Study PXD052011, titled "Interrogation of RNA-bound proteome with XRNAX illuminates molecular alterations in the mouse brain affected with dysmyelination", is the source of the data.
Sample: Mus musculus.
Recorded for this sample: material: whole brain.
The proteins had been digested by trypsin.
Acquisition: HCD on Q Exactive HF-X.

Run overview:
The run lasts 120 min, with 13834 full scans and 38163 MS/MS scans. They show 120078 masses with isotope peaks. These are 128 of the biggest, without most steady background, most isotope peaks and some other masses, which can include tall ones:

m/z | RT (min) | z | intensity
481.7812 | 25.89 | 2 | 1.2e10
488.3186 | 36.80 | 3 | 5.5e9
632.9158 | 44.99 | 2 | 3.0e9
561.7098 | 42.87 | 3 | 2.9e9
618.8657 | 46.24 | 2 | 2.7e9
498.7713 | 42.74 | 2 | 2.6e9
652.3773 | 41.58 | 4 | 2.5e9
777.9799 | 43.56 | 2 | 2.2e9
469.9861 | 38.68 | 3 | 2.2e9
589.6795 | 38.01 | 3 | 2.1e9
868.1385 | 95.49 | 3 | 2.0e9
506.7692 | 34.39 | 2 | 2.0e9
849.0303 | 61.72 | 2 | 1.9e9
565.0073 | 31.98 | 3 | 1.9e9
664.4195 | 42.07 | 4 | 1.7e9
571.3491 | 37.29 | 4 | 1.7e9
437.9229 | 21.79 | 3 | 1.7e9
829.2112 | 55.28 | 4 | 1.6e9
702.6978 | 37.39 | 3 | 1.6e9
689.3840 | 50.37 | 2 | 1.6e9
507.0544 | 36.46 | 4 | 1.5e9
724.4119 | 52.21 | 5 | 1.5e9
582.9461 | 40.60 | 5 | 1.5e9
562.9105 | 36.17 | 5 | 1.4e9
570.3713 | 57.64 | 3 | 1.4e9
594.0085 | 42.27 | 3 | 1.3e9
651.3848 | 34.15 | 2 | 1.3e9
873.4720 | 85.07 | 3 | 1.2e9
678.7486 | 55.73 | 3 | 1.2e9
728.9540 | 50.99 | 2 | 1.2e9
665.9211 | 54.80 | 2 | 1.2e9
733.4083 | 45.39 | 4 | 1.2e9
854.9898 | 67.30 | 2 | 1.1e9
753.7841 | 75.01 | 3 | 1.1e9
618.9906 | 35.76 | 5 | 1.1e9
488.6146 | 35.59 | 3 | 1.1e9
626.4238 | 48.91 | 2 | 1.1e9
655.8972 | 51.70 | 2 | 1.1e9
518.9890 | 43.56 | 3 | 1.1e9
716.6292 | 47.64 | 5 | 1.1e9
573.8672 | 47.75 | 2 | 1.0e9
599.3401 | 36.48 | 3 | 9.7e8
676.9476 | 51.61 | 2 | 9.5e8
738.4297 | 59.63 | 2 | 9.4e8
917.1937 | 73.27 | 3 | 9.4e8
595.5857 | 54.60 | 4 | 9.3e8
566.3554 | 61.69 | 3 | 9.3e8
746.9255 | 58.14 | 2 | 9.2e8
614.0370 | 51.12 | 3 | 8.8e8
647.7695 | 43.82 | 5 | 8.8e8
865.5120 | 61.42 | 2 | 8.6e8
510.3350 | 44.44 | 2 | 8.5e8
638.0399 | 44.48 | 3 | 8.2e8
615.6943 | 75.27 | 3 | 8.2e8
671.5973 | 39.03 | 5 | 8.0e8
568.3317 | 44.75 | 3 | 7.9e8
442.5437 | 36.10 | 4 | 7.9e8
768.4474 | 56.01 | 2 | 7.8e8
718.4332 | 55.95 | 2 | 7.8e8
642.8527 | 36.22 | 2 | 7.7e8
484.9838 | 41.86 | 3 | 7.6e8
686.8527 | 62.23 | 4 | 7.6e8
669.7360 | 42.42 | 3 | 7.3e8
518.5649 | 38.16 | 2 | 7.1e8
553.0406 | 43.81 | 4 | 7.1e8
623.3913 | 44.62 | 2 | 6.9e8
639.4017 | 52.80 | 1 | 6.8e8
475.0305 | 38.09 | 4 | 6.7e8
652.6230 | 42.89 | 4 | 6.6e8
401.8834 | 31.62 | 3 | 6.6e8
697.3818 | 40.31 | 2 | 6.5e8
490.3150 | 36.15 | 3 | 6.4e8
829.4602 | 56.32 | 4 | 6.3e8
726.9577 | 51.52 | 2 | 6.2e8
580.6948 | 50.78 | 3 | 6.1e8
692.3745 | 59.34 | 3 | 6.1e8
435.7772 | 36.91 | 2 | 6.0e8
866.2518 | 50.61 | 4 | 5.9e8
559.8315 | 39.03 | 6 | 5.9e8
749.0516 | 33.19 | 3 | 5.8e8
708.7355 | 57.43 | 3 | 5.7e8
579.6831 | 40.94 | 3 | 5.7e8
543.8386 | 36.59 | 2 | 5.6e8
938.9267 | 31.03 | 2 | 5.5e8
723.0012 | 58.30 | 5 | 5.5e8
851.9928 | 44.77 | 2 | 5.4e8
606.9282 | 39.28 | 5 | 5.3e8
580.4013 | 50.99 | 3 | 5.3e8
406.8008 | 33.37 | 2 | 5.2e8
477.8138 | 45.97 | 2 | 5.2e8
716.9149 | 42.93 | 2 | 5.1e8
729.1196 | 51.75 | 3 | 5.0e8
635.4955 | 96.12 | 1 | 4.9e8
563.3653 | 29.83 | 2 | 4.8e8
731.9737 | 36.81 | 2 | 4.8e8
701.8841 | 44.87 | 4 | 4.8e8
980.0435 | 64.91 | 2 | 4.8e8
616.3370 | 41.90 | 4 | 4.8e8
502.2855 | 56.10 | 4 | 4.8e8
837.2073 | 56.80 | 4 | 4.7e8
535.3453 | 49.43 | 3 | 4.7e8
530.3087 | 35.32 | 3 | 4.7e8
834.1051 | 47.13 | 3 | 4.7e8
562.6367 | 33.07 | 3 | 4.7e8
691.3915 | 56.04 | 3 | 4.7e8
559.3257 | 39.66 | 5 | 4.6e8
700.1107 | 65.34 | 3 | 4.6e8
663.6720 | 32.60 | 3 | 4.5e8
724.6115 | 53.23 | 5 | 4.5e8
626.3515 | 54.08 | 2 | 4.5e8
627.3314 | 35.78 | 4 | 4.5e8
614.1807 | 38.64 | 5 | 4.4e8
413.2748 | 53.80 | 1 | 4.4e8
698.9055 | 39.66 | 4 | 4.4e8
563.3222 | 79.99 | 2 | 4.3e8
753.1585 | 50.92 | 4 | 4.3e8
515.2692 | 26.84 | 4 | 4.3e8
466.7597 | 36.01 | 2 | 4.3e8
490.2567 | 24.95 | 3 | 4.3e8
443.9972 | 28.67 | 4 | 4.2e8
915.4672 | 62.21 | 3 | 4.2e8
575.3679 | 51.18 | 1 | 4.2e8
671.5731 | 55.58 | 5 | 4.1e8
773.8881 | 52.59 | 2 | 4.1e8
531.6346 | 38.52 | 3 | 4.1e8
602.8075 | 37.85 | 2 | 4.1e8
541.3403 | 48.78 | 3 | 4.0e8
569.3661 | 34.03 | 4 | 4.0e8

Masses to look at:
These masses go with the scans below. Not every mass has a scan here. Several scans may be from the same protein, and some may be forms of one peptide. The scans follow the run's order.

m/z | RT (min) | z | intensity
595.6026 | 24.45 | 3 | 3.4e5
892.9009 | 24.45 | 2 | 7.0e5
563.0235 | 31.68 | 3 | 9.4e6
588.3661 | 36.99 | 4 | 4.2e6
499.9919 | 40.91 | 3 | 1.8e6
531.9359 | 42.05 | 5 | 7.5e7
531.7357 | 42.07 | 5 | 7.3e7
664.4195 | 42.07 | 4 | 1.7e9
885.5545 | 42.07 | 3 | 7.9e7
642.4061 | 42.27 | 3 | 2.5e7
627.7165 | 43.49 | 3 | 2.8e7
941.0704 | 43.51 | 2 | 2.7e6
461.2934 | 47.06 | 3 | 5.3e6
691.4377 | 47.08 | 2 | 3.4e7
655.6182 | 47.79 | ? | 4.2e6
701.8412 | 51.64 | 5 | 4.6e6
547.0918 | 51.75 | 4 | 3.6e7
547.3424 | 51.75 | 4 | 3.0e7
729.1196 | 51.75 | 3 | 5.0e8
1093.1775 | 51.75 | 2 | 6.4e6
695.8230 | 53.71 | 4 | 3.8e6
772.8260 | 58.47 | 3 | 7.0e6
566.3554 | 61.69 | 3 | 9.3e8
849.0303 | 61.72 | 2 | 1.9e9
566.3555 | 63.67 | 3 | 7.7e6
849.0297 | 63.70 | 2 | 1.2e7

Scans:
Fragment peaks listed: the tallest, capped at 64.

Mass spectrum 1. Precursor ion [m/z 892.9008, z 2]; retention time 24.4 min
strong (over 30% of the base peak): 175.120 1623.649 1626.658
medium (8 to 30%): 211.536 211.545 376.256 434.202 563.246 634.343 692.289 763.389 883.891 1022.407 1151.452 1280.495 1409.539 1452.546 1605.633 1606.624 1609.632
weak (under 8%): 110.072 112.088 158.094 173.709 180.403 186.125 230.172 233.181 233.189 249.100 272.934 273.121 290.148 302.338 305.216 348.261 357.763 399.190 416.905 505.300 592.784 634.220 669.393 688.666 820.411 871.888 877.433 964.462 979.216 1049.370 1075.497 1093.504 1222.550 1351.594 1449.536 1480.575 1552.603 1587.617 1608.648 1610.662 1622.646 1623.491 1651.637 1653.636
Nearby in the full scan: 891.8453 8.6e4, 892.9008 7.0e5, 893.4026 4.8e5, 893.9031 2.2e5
Possible identities: {"(tmtpro)-AEEEGGSEEEGSDR": "99%"}
Matched peaks: 112.088 immonium R-NH3, 158.094 y(1)-NH3, 175.120 y(1), 273.121 y(2)-NH3, 290.148 y(2), 305.216 whole tag, 348.261 a(1), 376.256 b(1), 434.202 y(4), 505.300 b(2), 563.246 y(5), 634.343 b(3), 692.289 y(6), 763.389 b(4), 820.411 b(5), 877.433 b(6), 883.891 parent-H2O^2, 964.462 b(7), 1022.407 y(10), 1075.497 b(8)-H2O, 1093.504 b(8), 1151.452 y(11), 1222.550 b(9), 1280.495 y(12), 1351.594 b(10), 1409.539 y(13), 1610.662 b(13)

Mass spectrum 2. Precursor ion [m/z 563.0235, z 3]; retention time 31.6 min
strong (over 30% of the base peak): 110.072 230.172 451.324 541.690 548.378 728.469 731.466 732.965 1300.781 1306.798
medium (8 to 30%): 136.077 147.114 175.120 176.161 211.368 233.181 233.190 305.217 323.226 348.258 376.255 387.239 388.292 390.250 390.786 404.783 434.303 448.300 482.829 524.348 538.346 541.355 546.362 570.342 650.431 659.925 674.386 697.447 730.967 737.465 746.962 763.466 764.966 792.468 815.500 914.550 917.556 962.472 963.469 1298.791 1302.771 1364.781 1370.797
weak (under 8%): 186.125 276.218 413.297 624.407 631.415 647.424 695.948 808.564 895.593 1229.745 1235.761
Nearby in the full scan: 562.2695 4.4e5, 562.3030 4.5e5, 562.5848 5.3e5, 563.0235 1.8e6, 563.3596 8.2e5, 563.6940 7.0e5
Possible identities: {"(tmtpro)-AK(tmtpro)SPM(ox)PK(tmtpro)": "95%"}
Matched peaks: 305.217 whole tag, 348.258 a(1), 376.255 b(1), 404.783 b(2)^2, 448.300 b(3)^2, 451.324 y(1), 541.690 parent-CH4SO^3, 548.378 y(2), 570.342 b(5)^2, 631.415 y(3)-CH4SO, 728.469 y(4)-CH4SO, 792.468 y(4), 808.564 b(2), 815.500 y(5)-CH4SO, 895.593 b(3)

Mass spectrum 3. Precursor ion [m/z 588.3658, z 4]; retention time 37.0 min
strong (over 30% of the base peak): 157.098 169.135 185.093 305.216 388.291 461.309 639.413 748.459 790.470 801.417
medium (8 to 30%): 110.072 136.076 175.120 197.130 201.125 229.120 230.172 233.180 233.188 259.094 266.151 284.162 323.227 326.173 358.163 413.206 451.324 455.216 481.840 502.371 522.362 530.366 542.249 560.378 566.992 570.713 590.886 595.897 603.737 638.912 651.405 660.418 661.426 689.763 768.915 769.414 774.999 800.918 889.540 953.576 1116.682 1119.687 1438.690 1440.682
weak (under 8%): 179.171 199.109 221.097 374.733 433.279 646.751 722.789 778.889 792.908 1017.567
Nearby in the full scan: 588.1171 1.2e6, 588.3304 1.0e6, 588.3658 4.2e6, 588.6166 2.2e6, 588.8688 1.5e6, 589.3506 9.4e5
Possible identities: {"SPVEEVK(tmtpro)PK(tmtpro)PEAK(tmtpro)": "99%"}
Matched peaks: 157.098 a(2), 169.135 internal-PV-CO, 185.093 b(2), 197.130 internal-PV, 201.125 internal-VE-CO, 229.120 internal-VE, 259.094 internal-EE, 266.151 b(3)-H2O, 284.162 b(3), 305.216 whole tag, 326.173 internal-PVE, 358.163 internal-VEE, 374.733 y(4)^2, 413.206 b(4), 451.324 y(1), 455.216 internal-PVEE, 502.371 internal-K(tmtpro)P-CO, 522.362 y(2), 530.366 internal-K(tmtpro)P, 542.249 b(5), 570.713 y(7)^3, 590.886 y(5)^2, 603.737 y(8)^3, 639.413 y(6)^2, 646.751 y(9)^3, 651.405 y(3), 661.426 internal-EVK(tmtpro), 689.763 y(10)^3, 722.789 y(11)^3, 748.459 y(4), 790.470 internal-EEVK(tmtpro)

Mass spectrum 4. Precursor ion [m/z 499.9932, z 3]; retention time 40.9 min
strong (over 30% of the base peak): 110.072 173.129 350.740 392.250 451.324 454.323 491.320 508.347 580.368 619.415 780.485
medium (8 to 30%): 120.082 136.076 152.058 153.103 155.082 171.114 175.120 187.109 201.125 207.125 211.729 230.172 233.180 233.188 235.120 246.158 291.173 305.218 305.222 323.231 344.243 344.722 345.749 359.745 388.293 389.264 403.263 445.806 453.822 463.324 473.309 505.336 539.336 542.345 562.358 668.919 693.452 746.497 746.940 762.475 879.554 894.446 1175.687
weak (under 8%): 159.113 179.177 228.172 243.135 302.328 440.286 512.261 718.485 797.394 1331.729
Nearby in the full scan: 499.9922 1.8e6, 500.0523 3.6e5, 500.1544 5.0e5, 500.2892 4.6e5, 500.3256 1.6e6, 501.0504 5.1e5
Possible identities: {"SVK(tmtpro)VSLEK(tmtpro)": "99%"}
Matched peaks: 159.113 a(2), 187.109 b(2), 305.218 whole tag, 350.740 b(4)-H2O^2, 359.745 b(4)^2, 403.263 b(5)^2, 440.286 y(5)^2, 451.324 y(1), 562.358 y(2)-H2O, 580.368 y(2), 619.415 b(3), 693.452 y(3), 718.485 b(4), 762.475 y(4)-H2O, 780.485 y(4), 879.554 y(5)

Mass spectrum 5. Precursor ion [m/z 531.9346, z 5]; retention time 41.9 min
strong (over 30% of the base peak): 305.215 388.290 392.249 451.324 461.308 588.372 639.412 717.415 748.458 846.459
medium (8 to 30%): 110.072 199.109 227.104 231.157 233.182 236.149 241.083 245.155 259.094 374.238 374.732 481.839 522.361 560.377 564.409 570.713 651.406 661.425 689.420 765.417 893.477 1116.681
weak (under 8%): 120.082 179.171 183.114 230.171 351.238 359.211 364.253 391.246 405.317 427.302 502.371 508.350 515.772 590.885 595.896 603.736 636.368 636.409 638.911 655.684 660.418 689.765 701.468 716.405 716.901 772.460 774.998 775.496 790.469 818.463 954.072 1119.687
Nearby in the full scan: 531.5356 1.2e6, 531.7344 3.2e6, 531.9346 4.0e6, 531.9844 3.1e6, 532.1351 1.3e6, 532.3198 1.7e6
Possible identities: {"(tmtpro)-SPVEEVK(tmtpro)PK(tmtpro)PEAK(tmtpro) isolated at M+1": "99%"}
Matched peaks: 199.109 internal-PE-CO, 227.104 internal-PE, 241.083 internal-EE-H2O, 259.094 internal-EE, 305.215 whole tag, 364.253 a(1), 374.732 y(4)^2, 392.249 b(1), 451.324 y(1), 461.308 a(2), 522.361 y(2), 560.377 a(3), 570.713 y(7)^3, 588.372 b(3), 590.885 y(5)^2, 603.736 y(8)^3, 639.412 y(6)^2, 651.406 y(3), 661.425 internal-EVK(tmtpro), 689.420 b(7)^2, 689.765 y(10)^3, 717.415 b(4), 748.458 y(4), 790.469 internal-EEVK(tmtpro), 818.463 a(5), 846.459 b(5)

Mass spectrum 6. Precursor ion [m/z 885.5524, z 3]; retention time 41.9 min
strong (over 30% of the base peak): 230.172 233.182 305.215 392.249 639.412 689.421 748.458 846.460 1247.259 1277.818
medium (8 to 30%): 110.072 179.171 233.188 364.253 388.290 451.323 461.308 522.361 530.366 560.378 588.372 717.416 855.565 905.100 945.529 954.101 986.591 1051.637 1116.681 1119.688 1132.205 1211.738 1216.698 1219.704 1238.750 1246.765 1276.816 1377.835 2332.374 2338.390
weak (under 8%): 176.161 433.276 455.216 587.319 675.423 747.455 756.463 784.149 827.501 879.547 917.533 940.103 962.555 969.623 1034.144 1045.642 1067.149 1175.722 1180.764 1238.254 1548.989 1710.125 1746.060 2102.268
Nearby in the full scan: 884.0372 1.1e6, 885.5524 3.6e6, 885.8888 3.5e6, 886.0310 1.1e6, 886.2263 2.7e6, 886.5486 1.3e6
Relative to scan 3, this peptide measures about 304.20 Da heavier. The peaks in common include scan 3's y(1), y(2), y(4) and y(6)^2. Shifted by that mass: that scan's b(3) to 588.372, b(4) to 717.416, b(5) to 846.460.
Possible identities: {"(tmtpro)-SPVEEVK(tmtpro)PK(tmtpro)PEAK(tmtpro)": "99%"}
Matched peaks: 305.215 whole tag, 364.253 a(1), 392.249 b(1), 451.323 y(1), 455.216 internal-PVEE, 461.308 a(2), 522.361 y(2), 530.366 internal-K(tmtpro)P, 560.378 a(3), 588.372 b(3), 639.412 y(6)^2, 689.421 b(7)^2, 717.416 b(4), 748.458 y(4), 756.463 internal-PK(tmtpro)PE, 827.501 internal-PK(tmtpro)PEA, 846.460 b(5), 855.565 y(7)^2, 879.547 parent-H2O^3, 905.100 y(8)^2, 917.533 a(6), 945.529 b(6), 954.101 b(9)^2, 969.623 y(9)^2, 986.591 internal-PVEEVK(tmtpro), 1034.144 y(10)^2, 1067.149 b(11)^2, 1132.205 y(12)^2, 1180.764 y(5), 1277.818 y(6), 1377.835 b(7), 1710.125 y(7)

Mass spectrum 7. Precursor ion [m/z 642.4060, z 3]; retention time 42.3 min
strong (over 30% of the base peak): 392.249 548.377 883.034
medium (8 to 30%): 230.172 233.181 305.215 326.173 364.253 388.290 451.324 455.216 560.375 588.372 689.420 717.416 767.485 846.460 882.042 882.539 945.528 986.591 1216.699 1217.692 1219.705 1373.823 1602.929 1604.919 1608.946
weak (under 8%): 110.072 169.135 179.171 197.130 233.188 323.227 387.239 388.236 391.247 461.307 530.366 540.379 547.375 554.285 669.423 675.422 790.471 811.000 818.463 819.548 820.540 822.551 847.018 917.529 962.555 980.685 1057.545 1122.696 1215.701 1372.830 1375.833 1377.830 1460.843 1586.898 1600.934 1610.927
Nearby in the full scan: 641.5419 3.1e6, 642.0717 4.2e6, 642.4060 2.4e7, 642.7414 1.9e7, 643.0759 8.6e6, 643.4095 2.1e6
Against scan 6, the neutral mass is about 729.44 Da lighter. The peaks in common include that scan's b(1), b(3), b(4), b(5), b(6), b(7), b(7)^2 and y(1). Shifted by that mass, divided by the ion's charge: scan 6's y(6) to 548.377 (y(2) here), y(7) to 980.685 (y(3) here), y(8)^2 to 540.379 (y(4)^2 here), y(10)^2 to 669.423 (y(6)^2 here), y(12)^2 to 767.485 (y(8)^2 here).
Possible identities: {"(tmtpro)-SPVEEVK(tmtpro)PK(tmtpro)": "99%"}
Matched peaks: 169.135 internal-PV-CO, 197.130 internal-PV, 305.215 whole tag, 326.173 internal-PVE, 364.253 a(1), 392.249 b(1), 451.324 y(1), 455.216 internal-PVEE, 461.307 a(2), 530.366 y(2)-H2O, 540.379 y(4)^2, 548.377 y(2), 554.285 internal-PVEEV, 560.375 a(3), 588.372 b(3), 669.423 y(6)^2, 689.420 b(7)^2, 717.416 b(4), 767.485 y(8)^2, 790.471 internal-EEVK(tmtpro), 818.463 a(5), 846.460 b(5), 917.529 a(6), 945.528 b(6), 980.685 y(3), 986.591 internal-PVEEVK(tmtpro), 1377.830 b(7)

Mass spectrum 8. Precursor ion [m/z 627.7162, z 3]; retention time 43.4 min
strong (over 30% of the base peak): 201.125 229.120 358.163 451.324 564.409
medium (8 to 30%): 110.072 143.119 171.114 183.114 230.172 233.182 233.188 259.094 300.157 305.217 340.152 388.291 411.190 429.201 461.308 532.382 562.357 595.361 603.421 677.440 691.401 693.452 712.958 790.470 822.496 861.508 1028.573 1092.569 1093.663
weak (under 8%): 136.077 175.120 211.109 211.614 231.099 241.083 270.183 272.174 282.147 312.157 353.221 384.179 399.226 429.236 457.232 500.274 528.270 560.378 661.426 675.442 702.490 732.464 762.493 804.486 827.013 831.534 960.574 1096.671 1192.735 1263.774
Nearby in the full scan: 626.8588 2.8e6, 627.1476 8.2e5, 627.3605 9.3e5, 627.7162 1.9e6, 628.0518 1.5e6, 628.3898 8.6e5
Possible identities: {"VEEVAVK(tmtpro)EEIK(tmtpro)": "99%"}
Matched peaks: 143.119 internal-VA-CO, 171.114 internal-VA, 201.125 a(2), 211.109 b(2)-H2O, 229.120 b(2), 231.099 internal-EE-CO, 241.083 internal-EE-H2O, 259.094 internal-EE, 270.183 internal-VAV, 282.147 internal-EVA-H2O, 300.157 internal-EVA, 305.217 whole tag, 340.152 b(3)-H2O, 358.163 b(3), 399.226 internal-EVAV, 429.201 internal-EEVA, 429.236 a(4), 451.324 y(1), 457.232 b(4), 500.274 a(5), 528.270 b(5), 532.382 internal-VK(tmtpro), 562.357 internal-K(tmtpro)E, 564.409 y(2), 603.421 internal-AVK(tmtpro), 661.426 internal-VK(tmtpro)E, 675.442 y(3)-H2O, 677.440 y(6)^2, 691.401 internal-K(tmtpro)EE, 693.452 y(3), 702.490 internal-VAVK(tmtpro), 712.958 y(7)^2, 732.464 internal-AVK(tmtpro)E, 762.493 y(8)^2, 790.470 internal-VK(tmtpro)EE, 804.486 y(4)-H2O, 822.496 y(4), 827.013 y(9)^2

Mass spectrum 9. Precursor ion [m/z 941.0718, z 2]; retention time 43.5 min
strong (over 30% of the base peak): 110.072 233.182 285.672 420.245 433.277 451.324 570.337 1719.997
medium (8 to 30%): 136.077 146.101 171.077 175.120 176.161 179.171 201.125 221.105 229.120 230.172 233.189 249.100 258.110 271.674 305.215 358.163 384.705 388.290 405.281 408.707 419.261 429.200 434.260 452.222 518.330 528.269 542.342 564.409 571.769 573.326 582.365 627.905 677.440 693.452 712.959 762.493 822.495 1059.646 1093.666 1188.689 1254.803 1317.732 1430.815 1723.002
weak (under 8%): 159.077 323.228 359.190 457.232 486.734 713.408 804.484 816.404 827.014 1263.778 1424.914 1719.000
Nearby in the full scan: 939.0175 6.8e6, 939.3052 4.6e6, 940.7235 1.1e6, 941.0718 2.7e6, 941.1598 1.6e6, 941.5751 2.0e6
The same neutral mass as scan 8, in a different charge state and at about the same time. The peaks in common include that scan's y(1), y(2), y(3), y(4), y(6)^2, y(7)^2, y(8)^2 and y(9)^2.
Possible identities: {"VEEVAVK(tmtpro)EEIK(tmtpro)": "99%"}
Matched peaks: 201.125 a(2), 229.120 b(2), 305.215 whole tag, 358.163 b(3), 429.200 internal-EEVA, 451.324 y(1), 457.232 b(4), 528.269 b(5), 564.409 y(2), 627.905 y(5)^2, 677.440 y(6)^2, 693.452 y(3), 712.959 y(7)^2, 762.493 y(8)^2, 804.484 y(4)-H2O, 822.495 y(4), 827.014 y(9)^2, 1059.646 b(7), 1188.689 b(8), 1254.803 y(5), 1317.732 b(9), 1424.914 y(7), 1430.815 b(10)

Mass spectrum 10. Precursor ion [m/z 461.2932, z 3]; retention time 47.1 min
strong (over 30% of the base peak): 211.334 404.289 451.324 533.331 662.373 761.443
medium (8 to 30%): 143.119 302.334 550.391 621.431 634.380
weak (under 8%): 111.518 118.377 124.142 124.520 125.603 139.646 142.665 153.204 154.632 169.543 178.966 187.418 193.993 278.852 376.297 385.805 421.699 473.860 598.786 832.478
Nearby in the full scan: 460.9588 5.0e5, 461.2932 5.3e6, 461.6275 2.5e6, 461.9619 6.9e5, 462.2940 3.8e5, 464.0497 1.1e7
Possible identities: {"(tmtpro)-VEEVAVK(tmtpro)": "98%"}
Matched peaks: 404.289 b(1), 451.324 y(1), 533.331 b(2), 550.391 y(2), 621.431 y(3), 634.380 a(3), 662.373 b(3), 761.443 b(4), 832.478 b(5)

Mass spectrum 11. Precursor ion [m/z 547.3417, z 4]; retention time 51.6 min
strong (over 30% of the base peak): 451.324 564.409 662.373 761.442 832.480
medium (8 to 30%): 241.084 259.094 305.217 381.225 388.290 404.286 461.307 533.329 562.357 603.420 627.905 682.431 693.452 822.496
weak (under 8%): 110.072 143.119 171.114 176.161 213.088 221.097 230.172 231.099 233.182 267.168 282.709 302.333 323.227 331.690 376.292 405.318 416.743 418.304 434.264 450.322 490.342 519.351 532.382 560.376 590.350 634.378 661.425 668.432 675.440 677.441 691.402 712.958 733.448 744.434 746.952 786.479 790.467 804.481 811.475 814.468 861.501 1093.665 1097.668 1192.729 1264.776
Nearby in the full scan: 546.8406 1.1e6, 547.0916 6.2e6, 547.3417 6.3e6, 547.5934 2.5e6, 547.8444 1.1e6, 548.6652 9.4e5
Possible identities: {"(tmtpro)-VEEVAVK(tmtpro)EEIK(tmtpro) isolated at M+1": "99%"}
Matched peaks: 143.119 internal-VA-CO, 171.114 internal-VA, 231.099 internal-EE-CO, 241.084 internal-EE-H2O, 259.094 internal-EE, 282.709 y(2)^2, 305.217 whole tag, 376.292 a(1), 404.286 b(1), 451.324 y(1), 532.382 internal-VK(tmtpro), 533.329 b(2), 562.357 internal-K(tmtpro)E, 564.409 y(2), 603.420 internal-AVK(tmtpro), 627.905 y(5)^2, 634.378 a(3), 661.425 internal-VK(tmtpro)E, 662.373 b(3), 668.432 y(6)-H2O^2, 675.440 y(3)-H2O, 677.441 y(6)^2, 682.431 b(7)^2, 691.402 internal-K(tmtpro)EE, 693.452 y(3), 712.958 y(7)^2, 733.448 a(4), 746.952 b(8)^2, 761.442 b(4), 790.467 internal-VK(tmtpro)EE, 804.481 y(4)-H2O, 811.475 b(9)^2, 814.468 b(5)-H2O, 822.496 y(4), 832.480 b(5)

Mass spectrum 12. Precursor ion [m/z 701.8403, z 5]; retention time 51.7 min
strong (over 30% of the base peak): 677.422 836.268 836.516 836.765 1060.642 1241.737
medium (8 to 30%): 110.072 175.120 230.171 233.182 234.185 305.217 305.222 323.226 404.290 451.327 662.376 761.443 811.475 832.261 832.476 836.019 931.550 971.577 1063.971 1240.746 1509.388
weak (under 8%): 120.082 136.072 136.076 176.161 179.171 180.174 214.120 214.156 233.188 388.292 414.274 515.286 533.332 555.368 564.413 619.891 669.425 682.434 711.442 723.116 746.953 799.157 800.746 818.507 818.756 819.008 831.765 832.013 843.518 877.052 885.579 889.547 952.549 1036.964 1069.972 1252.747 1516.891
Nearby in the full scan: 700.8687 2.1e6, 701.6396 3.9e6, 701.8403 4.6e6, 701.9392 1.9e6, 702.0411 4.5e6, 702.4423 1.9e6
Possible identities: {"(tmtpro)-VEEVAVK(tmtpro)EEIK(tmtpro)VEK(tmtpro)PEK(tmtpro) isolated at M+1": "99%"}
Matched peaks: 305.217 whole tag, 404.290 b(1), 451.327 y(1), 533.332 b(2), 555.368 y(4)^2, 619.891 y(5)^2, 662.376 b(3), 669.425 y(6)^2, 677.422 y(3), 682.434 b(7)^2, 723.116 b(11)^3, 746.953 b(8)^2, 761.443 b(4), 799.157 b(13)^3, 811.475 b(9)^2, 832.476 b(5), 885.579 y(7)^2, 931.550 b(6)

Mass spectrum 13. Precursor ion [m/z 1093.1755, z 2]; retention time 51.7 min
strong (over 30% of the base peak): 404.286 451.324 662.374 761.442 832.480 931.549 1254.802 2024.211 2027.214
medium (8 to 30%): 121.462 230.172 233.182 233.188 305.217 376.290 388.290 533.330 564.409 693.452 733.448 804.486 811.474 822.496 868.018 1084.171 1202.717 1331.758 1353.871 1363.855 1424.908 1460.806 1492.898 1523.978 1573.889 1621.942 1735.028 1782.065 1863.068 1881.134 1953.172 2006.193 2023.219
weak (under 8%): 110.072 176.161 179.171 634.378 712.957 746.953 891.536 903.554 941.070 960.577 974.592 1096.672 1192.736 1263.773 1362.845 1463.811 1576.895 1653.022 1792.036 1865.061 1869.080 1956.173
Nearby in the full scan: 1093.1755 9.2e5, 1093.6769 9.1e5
Relative to scan 9, this peptide measures about 304.21 Da heavier. Shared peaks include scan 9's y(1), y(2), y(3), y(4), y(5), y(7) and y(7)^2. Shifted by that mass: that scan's b(2) to 533.330, b(3) to 662.374, b(4) to 761.442, b(5) to 832.480, b(7) to 1363.855.
Possible identities: {"(tmtpro)-VEEVAVK(tmtpro)EEIK(tmtpro)": "99%"}
Matched peaks: 305.217 whole tag, 376.290 a(1), 404.286 b(1), 451.324 y(1), 533.330 b(2), 564.409 y(2), 634.378 a(3), 662.374 b(3), 693.452 y(3), 712.957 y(7)^2, 733.448 a(4), 746.953 b(8)^2, 761.442 b(4), 804.486 y(4)-H2O, 811.474 b(9)^2, 822.496 y(4), 832.480 b(5), 868.018 b(10)^2, 891.536 y(10)^2, 903.554 a(6), 931.549 b(6), 1084.171 parent-H2O^2, 1254.802 y(5), 1353.871 y(6), 1363.855 b(7), 1424.908 y(7), 1492.898 b(8), 1523.978 y(8), 1621.942 b(9), 1653.022 y(9), 1735.028 b(10), 1782.065 y(10)

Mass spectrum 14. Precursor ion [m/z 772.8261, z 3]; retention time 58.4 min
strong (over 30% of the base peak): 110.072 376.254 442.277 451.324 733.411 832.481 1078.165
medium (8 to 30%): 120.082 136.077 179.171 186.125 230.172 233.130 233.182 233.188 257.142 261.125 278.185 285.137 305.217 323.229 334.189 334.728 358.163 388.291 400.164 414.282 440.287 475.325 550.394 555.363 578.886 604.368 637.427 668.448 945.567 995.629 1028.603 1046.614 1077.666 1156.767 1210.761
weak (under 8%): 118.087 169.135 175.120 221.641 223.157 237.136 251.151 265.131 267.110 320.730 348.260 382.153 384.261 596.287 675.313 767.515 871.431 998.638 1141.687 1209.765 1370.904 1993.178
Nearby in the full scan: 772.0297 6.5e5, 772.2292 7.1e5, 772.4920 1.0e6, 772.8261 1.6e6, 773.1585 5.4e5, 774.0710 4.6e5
Possible identities: {"(tmtpro)-AVEEVITISK(tmtpro)SVK(tmtpro) isolated at M+1": "99%"}
Matched peaks: 305.217 whole tag, 348.260 a(1), 358.163 internal-VEE, 376.254 b(1), 451.324 y(1), 475.325 b(2), 550.394 y(2), 578.886 y(5)^2, 604.368 b(3), 637.427 y(3), 733.411 b(4), 832.481 b(5), 945.567 b(6), 1028.603 b(7)-H2O, 1046.614 b(7), 1141.687 b(8)-H2O, 1156.767 y(5), 1370.904 y(7)

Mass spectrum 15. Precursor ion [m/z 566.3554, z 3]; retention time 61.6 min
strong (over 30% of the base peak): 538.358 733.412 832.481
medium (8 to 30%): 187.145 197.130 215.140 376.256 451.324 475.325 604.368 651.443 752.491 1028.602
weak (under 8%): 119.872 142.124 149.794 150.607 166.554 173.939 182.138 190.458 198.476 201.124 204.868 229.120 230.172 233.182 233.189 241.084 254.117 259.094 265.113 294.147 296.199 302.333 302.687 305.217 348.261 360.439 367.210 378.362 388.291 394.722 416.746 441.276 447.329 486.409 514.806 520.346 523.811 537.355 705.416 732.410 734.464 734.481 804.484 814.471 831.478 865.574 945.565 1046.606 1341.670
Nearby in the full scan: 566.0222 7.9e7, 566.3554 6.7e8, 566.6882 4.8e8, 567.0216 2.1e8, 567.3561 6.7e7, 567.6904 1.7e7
Possible identities: {"(tmtpro)-AVEEVITISK(tmtpro)": "99%"}
Matched peaks: 187.145 internal-IT-CO, 197.130 internal-IT-H2O, 201.124 internal-IS, 215.140 internal-IT, 229.120 internal-VE, 241.084 internal-EE-H2O, 259.094 internal-EE, 305.217 whole tag, 348.261 a(1), 376.256 b(1), 441.276 y(9)^3, 447.329 a(2), 451.324 y(1), 475.325 b(2), 520.346 y(2)-H2O, 538.358 y(2), 604.368 b(3), 651.443 y(3), 705.416 a(4), 733.412 b(4), 734.481 y(4)-H2O, 752.491 y(4), 804.484 a(5), 814.471 b(5)-H2O, 832.481 b(5), 865.574 y(5), 945.565 b(6), 1028.602 b(7)-H2O, 1046.606 b(7)

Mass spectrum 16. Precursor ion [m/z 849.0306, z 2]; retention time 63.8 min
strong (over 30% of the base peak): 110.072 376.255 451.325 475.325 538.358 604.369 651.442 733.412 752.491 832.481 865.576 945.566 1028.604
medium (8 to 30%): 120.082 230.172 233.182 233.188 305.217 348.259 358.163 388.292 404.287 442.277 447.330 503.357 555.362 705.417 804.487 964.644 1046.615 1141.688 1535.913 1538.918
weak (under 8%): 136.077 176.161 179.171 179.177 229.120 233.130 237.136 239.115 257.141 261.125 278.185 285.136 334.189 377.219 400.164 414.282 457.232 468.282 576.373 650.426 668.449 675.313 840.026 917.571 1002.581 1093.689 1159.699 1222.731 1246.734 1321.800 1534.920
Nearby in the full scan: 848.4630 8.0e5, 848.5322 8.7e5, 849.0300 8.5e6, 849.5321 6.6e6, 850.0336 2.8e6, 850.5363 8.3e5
The same neutral mass as scan 15, in a different charge state, but 2 min later. The peaks in common include scan 15's b(5), b(6), b(7), y(1), y(2), y(3), y(4) and y(5).
Possible identities: {"(tmtpro)-AVEEVITISK(tmtpro)": "99%"}
Matched peaks: 229.120 internal-VE, 305.217 whole tag, 348.259 a(1), 358.163 internal-VEE, 376.255 b(1), 447.330 a(2), 451.325 y(1), 457.232 internal-VEEV, 475.325 b(2), 538.358 y(2), 576.373 a(3), 604.369 b(3), 651.442 y(3), 705.417 a(4), 733.412 b(4), 752.491 y(4), 804.487 a(5), 832.481 b(5), 840.026 parent-H2O^2, 865.576 y(5), 917.571 a(6), 945.566 b(6), 964.644 y(6), 1028.604 b(7)-H2O, 1046.615 b(7), 1093.689 y(7), 1141.688 b(8)-H2O, 1159.699 b(8), 1222.731 y(8), 1246.734 b(9), 1321.800 y(9)

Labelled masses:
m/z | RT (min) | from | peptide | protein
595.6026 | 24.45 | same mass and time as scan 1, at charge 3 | (tmtpro)-AEEEGGSEEEGSDR | Nefm
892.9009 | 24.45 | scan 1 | (tmtpro)-AEEEGGSEEEGSDR | Nefm
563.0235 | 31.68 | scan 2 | (tmtpro)-AK(tmtpro)SPM(ox)PK(tmtpro) | Nefm
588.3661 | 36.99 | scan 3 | SPVEEVK(tmtpro)PK(tmtpro)PEAK(tmtpro) | Nefm
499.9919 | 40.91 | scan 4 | SVK(tmtpro)VSLEK(tmtpro) | Nefm
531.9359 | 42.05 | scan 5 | (tmtpro)-SPVEEVK(tmtpro)PK(tmtpro)PEAK(tmtpro) isolated at M+1 | Nefm
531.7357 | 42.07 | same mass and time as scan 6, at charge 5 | (tmtpro)-SPVEEVK(tmtpro)PK(tmtpro)PEAK(tmtpro) | Nefm
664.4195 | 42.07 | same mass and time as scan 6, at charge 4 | (tmtpro)-SPVEEVK(tmtpro)PK(tmtpro)PEAK(tmtpro) | Nefm
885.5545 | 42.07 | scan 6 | (tmtpro)-SPVEEVK(tmtpro)PK(tmtpro)PEAK(tmtpro) | Nefm
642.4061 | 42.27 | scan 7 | (tmtpro)-SPVEEVK(tmtpro)PK(tmtpro) | Nefm
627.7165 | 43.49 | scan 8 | VEEVAVK(tmtpro)EEIK(tmtpro) | Nefm
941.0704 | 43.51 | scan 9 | VEEVAVK(tmtpro)EEIK(tmtpro) | Nefm
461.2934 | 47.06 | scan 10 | (tmtpro)-VEEVAVK(tmtpro) | Nefm
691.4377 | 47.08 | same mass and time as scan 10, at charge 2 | (tmtpro)-VEEVAVK(tmtpro) | Nefm
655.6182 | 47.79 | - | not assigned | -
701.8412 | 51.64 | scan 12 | (tmtpro)-VEEVAVK(tmtpro)EEIK(tmtpro)VEK(tmtpro)PEK(tmtpro) isolated at M+1 | Nefm
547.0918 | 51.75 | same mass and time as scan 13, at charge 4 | (tmtpro)-VEEVAVK(tmtpro)EEIK(tmtpro) | Nefm
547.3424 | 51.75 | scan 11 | (tmtpro)-VEEVAVK(tmtpro)EEIK(tmtpro) isolated at M+1 | Nefm
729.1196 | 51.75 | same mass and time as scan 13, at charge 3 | (tmtpro)-VEEVAVK(tmtpro)EEIK(tmtpro) | Nefm
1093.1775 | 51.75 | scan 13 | (tmtpro)-VEEVAVK(tmtpro)EEIK(tmtpro) | Nefm
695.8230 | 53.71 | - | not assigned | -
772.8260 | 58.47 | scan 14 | (tmtpro)-AVEEVITISK(tmtpro)SVK(tmtpro) isolated at M+1 | Nefm
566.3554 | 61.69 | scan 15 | (tmtpro)-AVEEVITISK(tmtpro) | Nefm
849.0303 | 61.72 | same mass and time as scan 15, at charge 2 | (tmtpro)-AVEEVITISK(tmtpro) | Nefm
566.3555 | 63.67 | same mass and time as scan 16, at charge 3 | (tmtpro)-AVEEVITISK(tmtpro) | Nefm
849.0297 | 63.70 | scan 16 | (tmtpro)-AVEEVITISK(tmtpro) | Nefm

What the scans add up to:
- Scans 1, 2, 3, 4, 5, 6, 7, 8, 9, 10, 11, 12, 13, 14, 15 and 16: 10 peptides of Neurofilament medium polypeptide (Nefm, P08553). These scans cover residues 586-622, 675-692 and 709-722 of its 848 residues.